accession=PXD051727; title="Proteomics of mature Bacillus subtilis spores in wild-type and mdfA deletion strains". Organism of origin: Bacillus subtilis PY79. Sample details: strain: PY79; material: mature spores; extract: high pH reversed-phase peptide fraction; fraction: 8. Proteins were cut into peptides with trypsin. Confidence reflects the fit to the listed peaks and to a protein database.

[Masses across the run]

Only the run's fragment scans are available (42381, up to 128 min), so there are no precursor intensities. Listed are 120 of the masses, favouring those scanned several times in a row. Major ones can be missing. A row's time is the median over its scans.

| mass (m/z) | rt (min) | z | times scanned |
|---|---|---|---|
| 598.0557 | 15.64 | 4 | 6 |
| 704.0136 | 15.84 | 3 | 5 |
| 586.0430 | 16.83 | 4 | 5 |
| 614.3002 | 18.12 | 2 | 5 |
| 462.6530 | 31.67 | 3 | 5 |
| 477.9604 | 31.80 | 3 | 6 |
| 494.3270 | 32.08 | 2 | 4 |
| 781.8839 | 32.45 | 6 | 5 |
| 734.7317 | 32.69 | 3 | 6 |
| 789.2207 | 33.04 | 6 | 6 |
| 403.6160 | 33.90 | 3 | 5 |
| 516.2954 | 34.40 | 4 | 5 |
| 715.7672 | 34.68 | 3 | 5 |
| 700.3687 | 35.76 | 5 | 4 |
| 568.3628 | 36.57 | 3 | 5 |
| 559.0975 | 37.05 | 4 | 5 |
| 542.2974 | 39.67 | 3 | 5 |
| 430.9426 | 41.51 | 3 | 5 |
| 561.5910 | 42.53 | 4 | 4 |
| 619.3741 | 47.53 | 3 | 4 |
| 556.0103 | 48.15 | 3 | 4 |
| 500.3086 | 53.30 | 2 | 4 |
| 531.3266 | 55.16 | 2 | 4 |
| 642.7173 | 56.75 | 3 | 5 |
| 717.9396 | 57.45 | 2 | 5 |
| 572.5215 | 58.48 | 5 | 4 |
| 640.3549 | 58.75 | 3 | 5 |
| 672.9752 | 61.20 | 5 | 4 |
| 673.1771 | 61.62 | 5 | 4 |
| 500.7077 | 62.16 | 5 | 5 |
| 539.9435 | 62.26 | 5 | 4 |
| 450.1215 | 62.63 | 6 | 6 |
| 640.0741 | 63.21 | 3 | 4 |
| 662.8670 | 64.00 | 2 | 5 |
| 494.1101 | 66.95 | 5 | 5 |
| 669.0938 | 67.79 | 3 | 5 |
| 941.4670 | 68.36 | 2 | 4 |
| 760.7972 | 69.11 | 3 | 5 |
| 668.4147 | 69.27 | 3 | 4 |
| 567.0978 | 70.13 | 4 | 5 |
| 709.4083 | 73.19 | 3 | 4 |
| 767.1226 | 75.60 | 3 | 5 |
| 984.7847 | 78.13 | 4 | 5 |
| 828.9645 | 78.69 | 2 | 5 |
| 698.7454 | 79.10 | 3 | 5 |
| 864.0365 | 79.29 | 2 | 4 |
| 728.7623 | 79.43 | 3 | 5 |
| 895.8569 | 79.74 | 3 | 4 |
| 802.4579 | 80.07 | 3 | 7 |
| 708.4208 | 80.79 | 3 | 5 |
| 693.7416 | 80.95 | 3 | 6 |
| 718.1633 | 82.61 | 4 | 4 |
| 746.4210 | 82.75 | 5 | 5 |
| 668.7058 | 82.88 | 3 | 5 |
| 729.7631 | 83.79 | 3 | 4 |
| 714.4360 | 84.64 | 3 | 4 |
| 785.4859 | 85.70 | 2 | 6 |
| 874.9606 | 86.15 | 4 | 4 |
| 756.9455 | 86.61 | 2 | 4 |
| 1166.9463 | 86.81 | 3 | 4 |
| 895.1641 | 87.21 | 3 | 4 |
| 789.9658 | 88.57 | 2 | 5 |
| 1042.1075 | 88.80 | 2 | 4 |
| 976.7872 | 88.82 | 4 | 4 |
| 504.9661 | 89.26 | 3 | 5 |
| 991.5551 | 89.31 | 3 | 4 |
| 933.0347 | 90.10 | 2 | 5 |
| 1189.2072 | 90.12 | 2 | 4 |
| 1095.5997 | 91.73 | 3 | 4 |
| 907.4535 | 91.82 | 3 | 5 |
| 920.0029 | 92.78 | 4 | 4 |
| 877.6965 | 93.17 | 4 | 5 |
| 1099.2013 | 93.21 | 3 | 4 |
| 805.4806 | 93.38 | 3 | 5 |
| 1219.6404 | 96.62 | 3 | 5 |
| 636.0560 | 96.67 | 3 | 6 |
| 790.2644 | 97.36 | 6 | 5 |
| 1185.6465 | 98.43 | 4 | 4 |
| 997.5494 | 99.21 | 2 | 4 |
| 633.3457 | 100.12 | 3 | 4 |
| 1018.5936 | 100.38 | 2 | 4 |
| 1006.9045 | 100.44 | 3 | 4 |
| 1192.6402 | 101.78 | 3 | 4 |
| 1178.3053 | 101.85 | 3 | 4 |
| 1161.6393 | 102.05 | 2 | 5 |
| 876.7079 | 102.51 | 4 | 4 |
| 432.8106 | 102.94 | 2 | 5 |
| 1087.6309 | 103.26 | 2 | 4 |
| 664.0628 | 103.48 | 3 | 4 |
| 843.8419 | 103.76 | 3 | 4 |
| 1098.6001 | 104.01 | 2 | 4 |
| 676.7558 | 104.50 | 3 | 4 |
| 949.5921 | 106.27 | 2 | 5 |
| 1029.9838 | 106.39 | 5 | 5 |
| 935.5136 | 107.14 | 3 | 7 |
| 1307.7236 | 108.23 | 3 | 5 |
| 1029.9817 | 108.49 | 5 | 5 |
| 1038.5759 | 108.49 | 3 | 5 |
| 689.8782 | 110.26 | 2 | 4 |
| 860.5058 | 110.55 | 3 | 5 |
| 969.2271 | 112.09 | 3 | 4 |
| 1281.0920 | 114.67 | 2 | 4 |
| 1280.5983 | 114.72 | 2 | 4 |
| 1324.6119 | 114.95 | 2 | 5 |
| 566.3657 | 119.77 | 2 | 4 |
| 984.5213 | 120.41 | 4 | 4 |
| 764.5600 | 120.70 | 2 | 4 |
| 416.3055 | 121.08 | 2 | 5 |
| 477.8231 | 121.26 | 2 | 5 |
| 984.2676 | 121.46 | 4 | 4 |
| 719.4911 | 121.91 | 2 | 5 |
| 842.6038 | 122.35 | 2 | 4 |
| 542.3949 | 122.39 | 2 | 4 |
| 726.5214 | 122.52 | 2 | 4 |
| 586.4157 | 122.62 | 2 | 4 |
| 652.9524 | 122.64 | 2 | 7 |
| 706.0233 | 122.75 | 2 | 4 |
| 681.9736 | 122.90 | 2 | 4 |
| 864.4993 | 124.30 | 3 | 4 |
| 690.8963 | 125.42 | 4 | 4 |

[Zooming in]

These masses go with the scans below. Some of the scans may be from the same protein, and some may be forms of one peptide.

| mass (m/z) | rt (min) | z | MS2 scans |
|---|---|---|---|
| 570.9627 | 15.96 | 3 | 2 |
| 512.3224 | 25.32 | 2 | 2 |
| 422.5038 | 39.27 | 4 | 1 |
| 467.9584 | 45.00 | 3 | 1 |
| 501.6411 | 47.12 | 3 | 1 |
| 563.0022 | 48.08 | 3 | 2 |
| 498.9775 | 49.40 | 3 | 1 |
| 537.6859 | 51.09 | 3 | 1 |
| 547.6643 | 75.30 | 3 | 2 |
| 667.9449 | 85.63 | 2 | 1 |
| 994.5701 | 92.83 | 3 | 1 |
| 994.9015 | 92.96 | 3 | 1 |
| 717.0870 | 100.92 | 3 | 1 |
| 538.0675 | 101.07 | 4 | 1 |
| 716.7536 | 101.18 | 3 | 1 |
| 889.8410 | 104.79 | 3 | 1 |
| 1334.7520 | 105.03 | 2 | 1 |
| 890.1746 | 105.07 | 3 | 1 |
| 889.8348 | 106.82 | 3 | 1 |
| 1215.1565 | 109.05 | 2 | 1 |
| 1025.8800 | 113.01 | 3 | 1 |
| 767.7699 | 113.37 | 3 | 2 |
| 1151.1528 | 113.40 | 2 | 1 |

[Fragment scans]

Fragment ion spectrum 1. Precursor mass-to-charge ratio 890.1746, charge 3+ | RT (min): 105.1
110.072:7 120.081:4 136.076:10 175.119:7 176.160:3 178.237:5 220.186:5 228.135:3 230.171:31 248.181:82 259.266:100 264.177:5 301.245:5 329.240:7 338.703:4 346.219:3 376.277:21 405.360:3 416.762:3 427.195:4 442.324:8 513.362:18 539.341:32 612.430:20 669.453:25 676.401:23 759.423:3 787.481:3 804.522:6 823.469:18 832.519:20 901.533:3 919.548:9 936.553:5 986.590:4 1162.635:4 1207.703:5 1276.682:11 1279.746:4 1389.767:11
Ranked matches: {"(tmt)-VIAVGYSN(deam)GANIAASLLFHYK(tmt) picked at isotope +1": "good, 85%", "something else": "speculative, 15%"}
From: Putative hydrolase MhqD (mhqD, O34842)
Ion assignments: y2 at 539.341, whole tag at 230.171, b5 at 669.453, y3 at 676.401, y1 at 376.277, b6 at 832.519, b4 at 612.430, y4 at 823.469, b3 at 513.362, b11 at 1276.682, b12 at 1389.767, Y immonium at 136.076, b7 at 919.548, b2 at 442.324, b1 at 329.240, H immonium at 110.072, a6 at 804.522, a1 at 301.245, y5 at 936.553, y8 at 1207.703, F immonium at 120.081, b10 at 1162.635, y3++ at 338.703, internal-NI at 228.135, b7-H2O at 901.533

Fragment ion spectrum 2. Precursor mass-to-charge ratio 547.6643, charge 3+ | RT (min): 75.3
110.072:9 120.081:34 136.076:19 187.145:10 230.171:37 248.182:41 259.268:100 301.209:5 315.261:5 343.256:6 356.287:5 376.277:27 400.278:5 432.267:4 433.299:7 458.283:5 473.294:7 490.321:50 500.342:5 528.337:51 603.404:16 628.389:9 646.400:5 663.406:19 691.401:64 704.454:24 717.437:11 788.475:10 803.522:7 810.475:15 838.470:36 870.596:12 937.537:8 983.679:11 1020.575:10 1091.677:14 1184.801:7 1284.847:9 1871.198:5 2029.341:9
Ranked matches: {"(tmt)-IGQYFVTINK(tmt)": "firm, 99%"}
From: Uncharacterized protein YydD (yydD, Q45598)
Ion assignments: b4 at 691.401, b3 at 528.337, y2 at 490.321, whole tag at 230.171, b5 at 838.470, F immonium at 120.081, y1 at 376.277, y4 at 704.454, a4 at 663.406, Y immonium at 136.076, y3 at 603.404, a5 at 810.475, b7-H2O at 1020.575, b6 at 937.537, y5 at 803.522, y2-NH3 at 473.294, b1 at 343.256, a1 at 315.261, a3 at 500.342, b2 at 400.278

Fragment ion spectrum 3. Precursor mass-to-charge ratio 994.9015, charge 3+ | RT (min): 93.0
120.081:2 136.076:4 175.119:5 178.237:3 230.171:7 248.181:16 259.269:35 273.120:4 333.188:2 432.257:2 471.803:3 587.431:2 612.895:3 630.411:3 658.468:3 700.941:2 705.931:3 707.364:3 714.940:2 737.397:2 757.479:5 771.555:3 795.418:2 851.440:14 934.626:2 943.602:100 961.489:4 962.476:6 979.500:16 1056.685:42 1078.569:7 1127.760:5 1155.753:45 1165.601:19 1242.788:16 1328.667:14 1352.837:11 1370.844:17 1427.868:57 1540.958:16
Ranked matches: {"(tmt)-K(tmt)AIGDLVSQGLLYSVQGGGTFVASR picked at isotope +1": "firm, 99%"}
From: Arabinose metabolism transcriptional repressor (araR, P96711)
Ion assignments: b5 at 943.602, b10 at 1427.868, b7 at 1155.753, b6 at 1056.685, y12 at 1165.601, b9 at 1370.844, b11 at 1540.958, b8 at 1242.788, y10 at 979.500, y9 at 851.440, y13 at 1328.667, b9-H2O at 1352.837, whole tag at 230.171, y11 at 1078.569, y10-NH3 at 962.476, a7 at 1127.760, y1 at 175.119, internal-SQG at 273.120, y10-H2O at 961.489, Y immonium at 136.076, b3 at 771.555, b2 at 658.468, b8-H2O++ at 612.895, b10-NH3++ at 705.931, y4 at 432.257, b1 at 587.431, y3 at 333.188, y7 at 737.397, F immonium at 120.081

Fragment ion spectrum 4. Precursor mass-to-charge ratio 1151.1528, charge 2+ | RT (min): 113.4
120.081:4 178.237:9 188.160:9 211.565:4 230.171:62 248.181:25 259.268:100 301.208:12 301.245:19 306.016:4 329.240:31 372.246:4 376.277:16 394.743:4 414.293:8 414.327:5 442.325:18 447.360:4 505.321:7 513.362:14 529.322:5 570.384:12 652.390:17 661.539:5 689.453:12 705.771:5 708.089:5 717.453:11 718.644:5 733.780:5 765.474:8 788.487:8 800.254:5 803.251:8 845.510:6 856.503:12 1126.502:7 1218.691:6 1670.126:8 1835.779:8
Ranked matches: {"(tmt)-VLAGFAGSVADAFTLFEK(tmt)": "firm, 99%"}
From: ATP-dependent protease subunit ClpQ (clpQ, P39070)
Ion assignments: whole tag at 230.171, b1 at 329.240, a1 at 301.245, b2 at 442.325, y3 at 652.390, y1 at 376.277, b3 at 513.362, b4 at 570.384, b5 at 717.453, b6 at 788.487, y4 at 765.474, y2 at 505.321, b7 at 845.510, a2 at 414.327, F immonium at 120.081

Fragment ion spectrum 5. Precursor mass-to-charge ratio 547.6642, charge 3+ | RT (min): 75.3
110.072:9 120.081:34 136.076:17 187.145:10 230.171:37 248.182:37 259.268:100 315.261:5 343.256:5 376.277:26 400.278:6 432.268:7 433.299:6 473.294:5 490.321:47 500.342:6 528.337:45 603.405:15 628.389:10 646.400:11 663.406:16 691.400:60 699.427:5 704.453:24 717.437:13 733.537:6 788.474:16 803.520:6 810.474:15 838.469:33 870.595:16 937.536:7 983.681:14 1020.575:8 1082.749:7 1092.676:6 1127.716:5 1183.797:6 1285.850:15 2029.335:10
The same precursor as scan 2 and at about the same time. The peaks in common include that scan's b4, b5, b6, y1, y2, y3, y4 and y5.
Ranked matches: {"(tmt)-IGQYFVTINK(tmt)": "firm, 99%"}
From: Uncharacterized protein YydD (yydD, Q45598)
Ion assignments: b4 at 691.400, y2 at 490.321, b3 at 528.337, whole tag at 230.171, F immonium at 120.081, b5 at 838.469, y1 at 376.277, y4 at 704.453, Y immonium at 136.076, a4 at 663.406, y3 at 603.405, a5 at 810.474, b7-H2O at 1020.575, b6 at 937.536, a3 at 500.342, y5 at 803.520, b2 at 400.278, y2-NH3 at 473.294, b1 at 343.256, a1 at 315.261

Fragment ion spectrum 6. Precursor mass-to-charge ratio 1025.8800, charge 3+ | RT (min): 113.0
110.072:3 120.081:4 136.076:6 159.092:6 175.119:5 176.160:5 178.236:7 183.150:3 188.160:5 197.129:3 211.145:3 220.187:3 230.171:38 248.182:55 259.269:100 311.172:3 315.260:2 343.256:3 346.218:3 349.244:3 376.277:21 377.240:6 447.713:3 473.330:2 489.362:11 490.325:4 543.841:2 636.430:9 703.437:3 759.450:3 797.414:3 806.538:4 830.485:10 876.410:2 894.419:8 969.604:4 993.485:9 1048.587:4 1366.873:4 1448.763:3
Ranked matches: {"(tmt)-STM(ox)NSQVTSLLNAWAQEYGIFLK(tmt)": "good, 90%"}
From: Cyclic-di-AMP phosphodiesterase GdpP (gdpP, P37484)
Ion assignments: whole tag at 230.171, y1 at 376.277, y2 at 489.362, y3 at 636.430, b7 at 993.485, b6 at 894.419, Y immonium at 136.076, W immonium at 159.092, y6 at 969.604, y5 at 806.538, F immonium at 120.081, b6-H2O at 876.410

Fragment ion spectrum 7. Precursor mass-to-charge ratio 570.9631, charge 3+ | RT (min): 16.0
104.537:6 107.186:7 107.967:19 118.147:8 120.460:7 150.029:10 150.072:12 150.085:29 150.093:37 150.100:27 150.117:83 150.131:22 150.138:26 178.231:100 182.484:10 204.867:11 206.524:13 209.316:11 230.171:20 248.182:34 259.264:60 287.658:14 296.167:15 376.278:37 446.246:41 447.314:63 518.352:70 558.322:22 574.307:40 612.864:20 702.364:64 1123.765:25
Ranked matches: {"(tmt)-SEQQM(ox)TNEAAK(tmt)": "firm, 99%"}
From: Coproheme decarboxylase (chdC, P39645)
Ion assignments: y3 at 518.352, b4 at 702.364, y2 at 447.314, b2 at 446.246, b3 at 574.307, y1 at 376.278, whole tag at 230.171

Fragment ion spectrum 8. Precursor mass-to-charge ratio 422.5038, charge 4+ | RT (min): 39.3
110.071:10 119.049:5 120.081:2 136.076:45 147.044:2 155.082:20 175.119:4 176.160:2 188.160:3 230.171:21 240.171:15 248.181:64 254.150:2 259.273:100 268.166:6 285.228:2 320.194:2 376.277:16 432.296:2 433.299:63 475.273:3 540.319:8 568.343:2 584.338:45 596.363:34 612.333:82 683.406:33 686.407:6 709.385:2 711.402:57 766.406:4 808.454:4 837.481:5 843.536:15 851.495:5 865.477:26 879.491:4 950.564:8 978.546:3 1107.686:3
Ranked matches: {"(tmt)-TSGHVPGIIYGK(tmt)": "firm, 99%"}
From: General stress protein Ctc (ctc, P14194)
Ion assignments: b4 at 612.333, y2 at 433.299, b5 at 711.402, a4 at 584.338, Y immonium at 136.076, y3 at 596.363, a5 at 683.406, b7 at 865.477, whole tag at 230.171, internal-PG at 155.082, y1 at 376.277, H immonium at 110.071, internal-PGI at 268.166, a7 at 837.481, b6 at 808.454, b3 at 475.273, internal-VPG at 254.150

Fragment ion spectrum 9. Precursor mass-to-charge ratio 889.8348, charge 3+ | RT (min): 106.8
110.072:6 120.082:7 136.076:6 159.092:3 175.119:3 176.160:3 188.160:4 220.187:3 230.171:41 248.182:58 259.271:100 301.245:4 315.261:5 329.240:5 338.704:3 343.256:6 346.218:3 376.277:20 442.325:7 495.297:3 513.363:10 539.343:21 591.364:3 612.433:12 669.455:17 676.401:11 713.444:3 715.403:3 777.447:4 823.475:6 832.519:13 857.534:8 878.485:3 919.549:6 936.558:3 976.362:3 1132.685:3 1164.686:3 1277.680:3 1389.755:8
Ranked matches: {"(tmt)-VIAVGYSN(deam)GANIAASLLFHYK(tmt)": "fair, 70%", "(tmt)-VIAVGYSNGAN(deam)IAASLLFHYK(tmt)": "speculative, 20%"}
From: Putative hydrolase MhqD (mhqD, O34842)
Ion assignments (best match): whole tag at 230.171, y2 at 539.343, y1 at 376.277, b5 at 669.455, b6 at 832.519, b4 at 612.433, y3 at 676.401, b3 at 513.363, b12 at 1389.755, b2 at 442.325, F immonium at 120.082, b7 at 919.549, H immonium at 110.072, y4 at 823.475, Y immonium at 136.076, b1 at 329.240, a1 at 301.245, y5 at 936.558, y3++ at 338.704

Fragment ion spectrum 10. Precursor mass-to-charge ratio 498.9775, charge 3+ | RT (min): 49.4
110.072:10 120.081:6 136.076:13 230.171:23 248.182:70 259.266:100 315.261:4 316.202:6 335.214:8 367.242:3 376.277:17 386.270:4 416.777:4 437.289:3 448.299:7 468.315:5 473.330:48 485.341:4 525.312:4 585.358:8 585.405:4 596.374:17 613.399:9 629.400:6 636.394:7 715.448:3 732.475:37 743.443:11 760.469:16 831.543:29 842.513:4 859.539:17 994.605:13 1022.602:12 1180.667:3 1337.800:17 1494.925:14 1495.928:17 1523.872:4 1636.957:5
Ranked matches: {"(tmt)-RVQFVYPK(tmt)": "firm, 99%"}
From: Probable RNA methyltransferase YabB (yabB, P37543)
Ion assignments: y2 at 473.330, a4 at 732.475, a5 at 831.543, whole tag at 230.171, y1 at 376.277, precursor isotope at 1495.928, b5 at 859.539, b3-NH3 at 596.374, b4 at 760.469, precursor at 1494.925, a6 at 994.605, Y immonium at 136.076, b6 at 1022.602, b4-NH3 at 743.443, b3 at 613.399, y3 at 636.394, F immonium at 120.081, b2-NH3 at 468.315, b2 at 485.341, a3 at 585.405, b5-NH3 at 842.513, b1 at 386.270

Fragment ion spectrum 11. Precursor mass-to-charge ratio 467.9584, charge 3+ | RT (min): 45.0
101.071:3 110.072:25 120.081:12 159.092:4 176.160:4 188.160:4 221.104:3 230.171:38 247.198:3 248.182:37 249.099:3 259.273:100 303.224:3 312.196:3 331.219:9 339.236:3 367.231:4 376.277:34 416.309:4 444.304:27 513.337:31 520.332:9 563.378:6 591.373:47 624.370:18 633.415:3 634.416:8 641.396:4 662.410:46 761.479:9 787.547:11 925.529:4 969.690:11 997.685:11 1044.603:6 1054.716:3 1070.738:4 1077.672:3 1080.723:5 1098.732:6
Ranked matches: {"(tmt)-TIFAVQHK(tmt)": "firm, 99%"}
From: ATP-dependent protease subunit ClpQ (clpQ, P39070)
Ion assignments: b3 at 591.373, b4 at 662.410, whole tag at 230.171, y1 at 376.277, y2 at 513.337, b2 at 444.304, H immonium at 110.072, y3-NH3 at 624.370, F immonium at 120.081, b1 at 331.219, b5 at 761.479, a4 at 634.416, a3 at 563.378, a2 at 416.309, y3 at 641.396, Q immonium at 101.071, a1 at 303.224

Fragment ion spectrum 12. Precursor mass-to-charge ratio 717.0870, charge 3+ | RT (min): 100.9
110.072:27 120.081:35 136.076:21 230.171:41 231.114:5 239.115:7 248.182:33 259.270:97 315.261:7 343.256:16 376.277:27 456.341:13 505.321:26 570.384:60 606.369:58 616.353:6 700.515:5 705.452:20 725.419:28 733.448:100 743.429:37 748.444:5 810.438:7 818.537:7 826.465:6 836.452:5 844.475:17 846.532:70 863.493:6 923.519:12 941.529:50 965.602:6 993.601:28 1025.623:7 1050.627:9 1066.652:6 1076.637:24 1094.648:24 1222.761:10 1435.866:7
Ranked matches: {"(tmt)-LLNYLFTLPTHTEK(tmt) picked at isotope +1": "firm, 99%"}
From: Uncharacterized protein YydD (yydD, Q45598)
Ion assignments: b4 at 733.448, b5 at 846.532, b3 at 570.384, y3 at 606.369, y6 at 941.529, whole tag at 230.171, y4 at 743.429, F immonium at 120.081, b6 at 993.601, y4-H2O at 725.419, H immonium at 110.072, y1 at 376.277, y2 at 505.321, b7-H2O at 1076.637, b7 at 1094.648, Y immonium at 136.076, a4 at 705.452, y5 at 844.475, b1 at 343.256, b2 at 456.341, y6-H2O at 923.519, a5 at 818.537, a1 at 315.261, internal-TH at 239.115, y5-H2O at 826.465, a7 at 1066.652, a6 at 965.602

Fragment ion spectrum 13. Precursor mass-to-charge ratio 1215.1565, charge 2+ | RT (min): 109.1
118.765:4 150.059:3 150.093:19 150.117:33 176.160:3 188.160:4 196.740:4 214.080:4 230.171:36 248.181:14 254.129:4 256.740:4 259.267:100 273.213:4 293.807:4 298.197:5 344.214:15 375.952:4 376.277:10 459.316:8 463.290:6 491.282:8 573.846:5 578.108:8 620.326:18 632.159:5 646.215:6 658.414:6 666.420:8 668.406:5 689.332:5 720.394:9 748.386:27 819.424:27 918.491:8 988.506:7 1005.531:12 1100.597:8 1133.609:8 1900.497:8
Ranked matches: none found

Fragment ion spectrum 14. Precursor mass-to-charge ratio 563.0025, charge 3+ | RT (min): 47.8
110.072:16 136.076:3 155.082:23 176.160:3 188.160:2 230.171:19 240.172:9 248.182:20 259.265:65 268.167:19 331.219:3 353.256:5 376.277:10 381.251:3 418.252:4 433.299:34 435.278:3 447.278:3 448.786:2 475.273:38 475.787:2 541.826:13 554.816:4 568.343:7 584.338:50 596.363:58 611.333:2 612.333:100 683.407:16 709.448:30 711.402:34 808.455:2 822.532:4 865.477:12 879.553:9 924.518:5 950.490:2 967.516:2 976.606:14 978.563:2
Same neutral mass as scan 8, at another charge, but 9 min later. The peaks in common include that scan's b3, b4, b5, b6, b7, y1, y2 and y3.
Ranked matches: {"(tmt)-TSGHVPGIIYGK(tmt)": "firm, 99%"}
From: General stress protein Ctc (ctc, P14194)
Ion assignments: b4 at 612.333, y3 at 596.363, a4 at 584.338, b3 at 475.273, b5 at 711.402, y2 at 433.299, y4 at 709.448, internal-PG at 155.082, internal-PGI at 268.167, whole tag at 230.171, a5 at 683.407, H immonium at 110.072, y7 at 976.606, b7 at 865.477, y1 at 376.277, y6 at 879.553, b2 at 418.252, y5 at 822.532, a3 at 447.278, Y immonium at 136.076, b1 at 331.219, internal-PGII at 381.251, b8 at 978.563, b6 at 808.455

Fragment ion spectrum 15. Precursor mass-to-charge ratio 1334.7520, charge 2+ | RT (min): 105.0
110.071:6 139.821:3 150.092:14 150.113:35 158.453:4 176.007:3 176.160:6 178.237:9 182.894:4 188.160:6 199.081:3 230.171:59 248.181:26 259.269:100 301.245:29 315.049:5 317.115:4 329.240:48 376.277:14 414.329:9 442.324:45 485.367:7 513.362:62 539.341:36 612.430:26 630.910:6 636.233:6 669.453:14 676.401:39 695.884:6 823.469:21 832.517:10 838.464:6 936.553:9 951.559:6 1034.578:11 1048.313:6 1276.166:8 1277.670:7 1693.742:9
Ranked matches: {"(tmt)-VIAVGYSN(deam)GANIAASLLFHYK(tmt) picked at isotope +1": "good, 90%"}
From: Putative hydrolase MhqD (mhqD, O34842)
Ion assignments: b3 at 513.362, whole tag at 230.171, b1 at 329.240, b2 at 442.324, y3 at 676.401, y2 at 539.341, a1 at 301.245, b4 at 612.430, y4 at 823.469, b5 at 669.453, y1 at 376.277, b8 at 1034.578, b6 at 832.517, y5 at 936.553, a2 at 414.329, a3 at 485.367, H immonium at 110.071

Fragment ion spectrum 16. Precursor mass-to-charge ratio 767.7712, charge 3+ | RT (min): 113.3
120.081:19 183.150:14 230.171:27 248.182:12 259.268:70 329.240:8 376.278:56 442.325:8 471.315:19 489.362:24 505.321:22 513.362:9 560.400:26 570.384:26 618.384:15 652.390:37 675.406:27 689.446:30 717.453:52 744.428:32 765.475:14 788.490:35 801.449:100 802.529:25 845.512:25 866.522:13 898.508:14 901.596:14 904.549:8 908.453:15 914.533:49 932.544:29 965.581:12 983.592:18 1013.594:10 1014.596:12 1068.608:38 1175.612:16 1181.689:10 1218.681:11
Same neutral mass as scan 4, in a different charge state and at about the same time. Shared peaks include that scan's b4, b5, b6, b7, y1, y2, y3 and y4.
Ranked matches: {"(tmt)-VLAGFAGSVADAFTLFEK(tmt)": "firm, 99%"}
From: ATP-dependent protease subunit ClpQ (clpQ, P39070)
Ion assignments: y1 at 376.278, b5 at 717.453, b8-H2O at 914.533, y3 at 652.390, b6 at 788.490, b8 at 932.544, whole tag at 230.171, b4 at 570.384, b7 at 845.512, y2 at 505.321, F immonium at 120.081, y4 at 765.475, y5 at 866.522, y6 isotope at 1014.596, y6 at 1013.594, b3 at 513.362, a8 at 904.549, b2 at 442.325, b1 at 329.240

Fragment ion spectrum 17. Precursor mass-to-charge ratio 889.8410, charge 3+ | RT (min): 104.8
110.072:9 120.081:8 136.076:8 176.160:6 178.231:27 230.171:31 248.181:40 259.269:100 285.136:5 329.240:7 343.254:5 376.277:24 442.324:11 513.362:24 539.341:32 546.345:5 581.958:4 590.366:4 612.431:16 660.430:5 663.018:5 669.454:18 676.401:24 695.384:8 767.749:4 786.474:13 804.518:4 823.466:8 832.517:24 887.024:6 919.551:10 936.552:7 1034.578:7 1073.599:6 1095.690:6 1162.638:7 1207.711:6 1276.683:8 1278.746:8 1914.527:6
Ranked matches: {"(tmt)-VIAVGYSN(deam)GANIAASLLFHYK(tmt)": "firm, 98%"}
From: Putative hydrolase MhqD (mhqD, O34842)
Ion assignments: y2 at 539.341, whole tag at 230.171, b6 at 832.517, y1 at 376.277, b3 at 513.362, y3 at 676.401, b5 at 669.454, b4 at 612.431, b2 at 442.324, b7 at 919.551, H immonium at 110.072, Y immonium at 136.076, F immonium at 120.081, b11 at 1276.683, y4 at 823.466, y9 at 1278.746, b1 at 329.240, b10 at 1162.638, y5 at 936.552, b8 at 1034.578, y8 at 1207.711, internal-FH at 285.136, a6 at 804.518

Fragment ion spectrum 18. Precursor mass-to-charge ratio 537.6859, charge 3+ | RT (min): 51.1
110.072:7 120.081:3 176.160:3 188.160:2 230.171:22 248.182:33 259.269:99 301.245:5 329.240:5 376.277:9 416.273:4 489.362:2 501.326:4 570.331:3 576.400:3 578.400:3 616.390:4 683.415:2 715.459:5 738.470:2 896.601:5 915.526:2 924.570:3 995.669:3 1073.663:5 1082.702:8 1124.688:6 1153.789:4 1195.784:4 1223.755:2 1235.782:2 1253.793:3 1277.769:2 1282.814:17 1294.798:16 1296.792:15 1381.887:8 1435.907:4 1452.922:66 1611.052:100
Ranked matches: {"(tmt)-VSISVYK(tmt)K(tmt)": "good, 90%"}
From: Uncharacterized protein YydD (yydD, Q45598)
Ion assignments: precursor at 1611.052, whole tag at 230.171, y7 at 1282.814, y1 at 376.277, y5 at 1082.702, b5 at 715.459, y3 at 896.601, a1 at 301.245, b1 at 329.240, b4 at 616.390, y6 at 1195.784, b2 at 416.273, y4 at 995.669, b7 at 1235.782

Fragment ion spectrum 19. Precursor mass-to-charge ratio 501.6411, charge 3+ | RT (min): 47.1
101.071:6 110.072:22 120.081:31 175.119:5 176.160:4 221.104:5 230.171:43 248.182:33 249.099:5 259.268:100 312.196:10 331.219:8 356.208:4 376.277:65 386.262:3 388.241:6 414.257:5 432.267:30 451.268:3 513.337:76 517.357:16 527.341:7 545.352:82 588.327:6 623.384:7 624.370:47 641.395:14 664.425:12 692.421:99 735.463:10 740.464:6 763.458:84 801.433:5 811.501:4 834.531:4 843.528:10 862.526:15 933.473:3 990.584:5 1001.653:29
Against scan 11, the neutral mass is about 101.05 Da heavier. Shared peaks include scan 11's b1, y1, y2 and y3. Shifted by that mass: scan 11's b2 to 545.352 (b3 here), b3 to 692.421 (b4 here), b4 to 763.458 (b5 here), b5 to 862.526 (b6 here).
Ranked matches: {"(tmt)-TTIFAVQHK(tmt)": "firm, 99%"}
From: ATP-dependent protease subunit ClpQ (clpQ, P39070)
Ion assignments: b4 at 692.421, b5 at 763.458, b3 at 545.352, y2 at 513.337, y1 at 376.277, y3-NH3 at 624.370, whole tag at 230.171, F immonium at 120.081, b2 at 432.267, H immonium at 110.072, a3 at 517.357, b6 at 862.526, y3 at 641.395, a4 at 664.425, a5 at 735.463, b1 at 331.219, b3-H2O at 527.341, y3-H2O at 623.384, Q immonium at 101.071, y4 at 740.464, b7 at 990.584, b2-H2O at 414.257, a6 at 834.531, y5 at 811.501

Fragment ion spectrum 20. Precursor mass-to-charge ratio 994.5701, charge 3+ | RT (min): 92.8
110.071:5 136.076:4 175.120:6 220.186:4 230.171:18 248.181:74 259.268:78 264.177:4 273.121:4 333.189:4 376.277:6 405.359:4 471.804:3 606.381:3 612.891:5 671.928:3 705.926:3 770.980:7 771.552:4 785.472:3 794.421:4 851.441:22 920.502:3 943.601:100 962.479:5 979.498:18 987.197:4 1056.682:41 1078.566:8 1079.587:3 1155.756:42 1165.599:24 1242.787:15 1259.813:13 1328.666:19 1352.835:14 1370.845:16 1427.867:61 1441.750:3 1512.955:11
Ranked matches: {"(tmt)-K(tmt)AIGDLVSQGLLYSVQGGGTFVASR": "firm, 99%"}
From: Arabinose metabolism transcriptional repressor (araR, P96711)
Ion assignments: b5 at 943.601, b10 at 1427.867, b7 at 1155.756, b6 at 1056.682, y12 at 1165.599, y9 at 851.441, y13 at 1328.666, y10 at 979.498, whole tag at 230.171, b9 at 1370.845, b8 at 1242.787, b9-H2O at 1352.835, y11 at 1078.566, b11++ at 770.980, y1 at 175.120, y10-NH3 at 962.479, b8-H2O++ at 612.891, Y immonium at 136.076, internal-SQG at 273.121, b3 at 771.552, y3 at 333.189, y8 at 794.421, b10-NH3++ at 705.926, y14 at 1441.750

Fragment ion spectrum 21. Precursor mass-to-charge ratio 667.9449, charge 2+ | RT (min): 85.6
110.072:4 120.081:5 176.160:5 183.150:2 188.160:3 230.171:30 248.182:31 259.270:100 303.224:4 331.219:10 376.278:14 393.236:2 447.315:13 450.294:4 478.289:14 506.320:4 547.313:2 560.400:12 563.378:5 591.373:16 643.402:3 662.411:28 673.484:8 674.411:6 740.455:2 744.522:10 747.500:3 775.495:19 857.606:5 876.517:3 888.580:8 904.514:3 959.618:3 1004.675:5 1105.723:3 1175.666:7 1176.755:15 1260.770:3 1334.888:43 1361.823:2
Ranked matches: {"(tmt)-TFLAIIAK(tmt)": "firm, 99%"}
From: Uncharacterized HTH-type transcriptional regulator YwhA (ywhA, P70993)
Ion assignments: precursor at 1334.888, whole tag at 230.171, b4 at 662.411, b5 at 775.495, b3 at 591.373, b2 at 478.289, y1 at 376.278, y2 at 447.315, y3 at 560.400, y5 at 744.522, b1 at 331.219, b6 at 888.580, y4 at 673.484, F immonium at 120.081, y7 at 1004.675, y6 at 857.606, a3 at 563.378, a1 at 303.224, a2 at 450.294, b7 at 959.618, a5 at 747.500

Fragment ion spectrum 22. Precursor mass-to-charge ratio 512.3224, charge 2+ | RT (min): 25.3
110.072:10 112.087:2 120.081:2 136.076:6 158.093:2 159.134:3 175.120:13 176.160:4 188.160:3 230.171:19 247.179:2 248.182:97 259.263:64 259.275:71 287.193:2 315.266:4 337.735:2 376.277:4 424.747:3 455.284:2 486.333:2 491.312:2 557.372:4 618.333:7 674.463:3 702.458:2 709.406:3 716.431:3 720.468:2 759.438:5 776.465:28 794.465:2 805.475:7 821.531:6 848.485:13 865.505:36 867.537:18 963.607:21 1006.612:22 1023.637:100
Ranked matches: {"(tmt)-AIHAARR": "speculative, 30%", "something else": "fair, 70%"}
From: Neutral metalloproteinase (nprB, A0A8I1WF26), if the peptide is right
Ion assignments: precursor at 1023.637, whole tag at 230.171, y1 at 175.120, H immonium at 110.072, y4-H2O at 455.284, y1-NH3 at 158.093, R-NH3 immonium at 112.087

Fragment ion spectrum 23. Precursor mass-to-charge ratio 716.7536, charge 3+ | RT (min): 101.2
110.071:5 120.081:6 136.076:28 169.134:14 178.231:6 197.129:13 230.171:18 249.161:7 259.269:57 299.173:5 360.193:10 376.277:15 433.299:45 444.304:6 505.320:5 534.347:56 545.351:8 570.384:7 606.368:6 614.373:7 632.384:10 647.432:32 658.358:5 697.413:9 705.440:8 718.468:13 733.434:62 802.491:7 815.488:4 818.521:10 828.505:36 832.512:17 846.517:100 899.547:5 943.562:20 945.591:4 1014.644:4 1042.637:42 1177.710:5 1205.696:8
Ranked matches: {"(tmt)-LLNYLFTLPTHTEK(tmt)": "good, 90%"}
From: Uncharacterized protein YydD (yydD, Q45598)
Ion assignments: Y immonium at 136.076, whole tag at 230.171, y1 at 376.277, b3 at 570.384, F immonium at 120.081, y3 at 606.368, y2 at 505.320, H immonium at 110.071

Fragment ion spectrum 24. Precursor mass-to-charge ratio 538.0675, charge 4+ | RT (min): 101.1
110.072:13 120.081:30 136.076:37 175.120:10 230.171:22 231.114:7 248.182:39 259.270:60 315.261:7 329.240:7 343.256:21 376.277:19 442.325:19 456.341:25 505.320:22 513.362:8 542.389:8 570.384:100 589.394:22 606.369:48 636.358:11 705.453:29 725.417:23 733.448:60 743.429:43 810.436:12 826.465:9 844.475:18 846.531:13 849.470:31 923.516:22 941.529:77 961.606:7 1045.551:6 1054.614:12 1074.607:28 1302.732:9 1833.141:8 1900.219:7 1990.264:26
Ranked matches: {"(tmt)-LLNYLFTLPTHTEK(tmt) picked at isotope +1": "firm, 99%"}
From: Uncharacterized protein YydD (yydD, Q45598)
Ion assignments: b3 at 570.384, y6 at 941.529, b4 at 733.448, y3 at 606.369, y4 at 743.429, Y immonium at 136.076, F immonium at 120.081, a4 at 705.453, b2 at 456.341, y4-H2O at 725.417, whole tag at 230.171, y6-H2O at 923.516, y2 at 505.320, b1 at 343.256, y1 at 376.277, y5 at 844.475, H immonium at 110.072, b5 at 846.531, y7 at 1054.614, y5-H2O at 826.465, y9 at 1302.732, a3 at 542.389, a1 at 315.261

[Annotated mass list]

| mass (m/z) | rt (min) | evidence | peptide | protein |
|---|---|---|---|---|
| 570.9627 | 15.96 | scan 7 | (tmt)-SEQQM(ox)TNEAAK(tmt) | chdC |
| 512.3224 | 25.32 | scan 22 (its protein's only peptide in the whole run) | (tmt)-AIHAARR (only a guess) | nprB, if the peptide is right (rests on one peptide) |
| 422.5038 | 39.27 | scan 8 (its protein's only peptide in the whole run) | (tmt)-TSGHVPGIIYGK(tmt) | ctc (rests on one peptide) |
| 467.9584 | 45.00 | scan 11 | (tmt)-TIFAVQHK(tmt) | clpQ |
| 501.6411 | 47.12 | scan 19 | (tmt)-TTIFAVQHK(tmt) | clpQ |
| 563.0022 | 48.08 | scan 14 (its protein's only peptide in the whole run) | (tmt)-TSGHVPGIIYGK(tmt) | ctc (rests on one peptide) |
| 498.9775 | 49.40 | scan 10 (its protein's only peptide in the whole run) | (tmt)-RVQFVYPK(tmt) | yabB (rests on one peptide) |
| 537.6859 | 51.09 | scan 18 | (tmt)-VSISVYK(tmt)K(tmt) | yydD |
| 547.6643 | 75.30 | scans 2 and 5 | (tmt)-IGQYFVTINK(tmt) | yydD |
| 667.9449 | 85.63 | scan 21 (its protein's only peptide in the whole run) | (tmt)-TFLAIIAK(tmt) | ywhA (rests on one peptide) |
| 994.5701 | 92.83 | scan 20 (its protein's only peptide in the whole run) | (tmt)-K(tmt)AIGDLVSQGLLYSVQGGGTFVASR | araR (rests on one peptide) |
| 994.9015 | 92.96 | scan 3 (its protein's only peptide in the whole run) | (tmt)-K(tmt)AIGDLVSQGLLYSVQGGGTFVASR picked at isotope +1 | araR (rests on one peptide) |
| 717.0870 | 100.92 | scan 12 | (tmt)-LLNYLFTLPTHTEK(tmt) picked at isotope +1 | yydD |
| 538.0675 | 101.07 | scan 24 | (tmt)-LLNYLFTLPTHTEK(tmt) picked at isotope +1 | yydD |
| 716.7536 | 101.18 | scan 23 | (tmt)-LLNYLFTLPTHTEK(tmt) | yydD |
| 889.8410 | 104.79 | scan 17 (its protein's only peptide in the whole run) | (tmt)-VIAVGYSN(deam)GANIAASLLFHYK(tmt) | mhqD (rests on one peptide) |
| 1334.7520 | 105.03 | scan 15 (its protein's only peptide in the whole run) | (tmt)-VIAVGYSN(deam)GANIAASLLFHYK(tmt) picked at isotope +1 | mhqD (rests on one peptide) |
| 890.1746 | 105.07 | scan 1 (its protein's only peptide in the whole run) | (tmt)-VIAVGYSN(deam)GANIAASLLFHYK(tmt) picked at isotope +1 | mhqD (rests on one peptide) |
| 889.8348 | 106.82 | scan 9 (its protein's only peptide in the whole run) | (tmt)-VIAVGYSN(deam)GANIAASLLFHYK(tmt) (uncertain) | mhqD (rests on one peptide) |
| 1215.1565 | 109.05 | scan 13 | unlabelled | - |
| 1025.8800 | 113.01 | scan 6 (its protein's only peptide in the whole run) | (tmt)-STM(ox)NSQVTSLLNAWAQEYGIFLK(tmt) | gdpP (rests on one peptide) |
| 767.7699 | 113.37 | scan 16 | (tmt)-VLAGFAGSVADAFTLFEK(tmt) | clpQ |
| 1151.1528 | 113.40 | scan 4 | (tmt)-VLAGFAGSVADAFTLFEK(tmt) | clpQ |

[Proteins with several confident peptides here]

- Scans 2, 5, 12, 18, 23 and 24: 3 peptides of Uncharacterized protein YydD (yydD, Q45598). These scans cover residues 120-127, 174-187 and 541-550 of its 586 residues.
- Scans 4, 11, 16 and 19: 3 peptides of ATP-dependent protease subunit ClpQ (clpQ, P39070). These scans cover residues 7-15 and 49-66 of its 181 residues.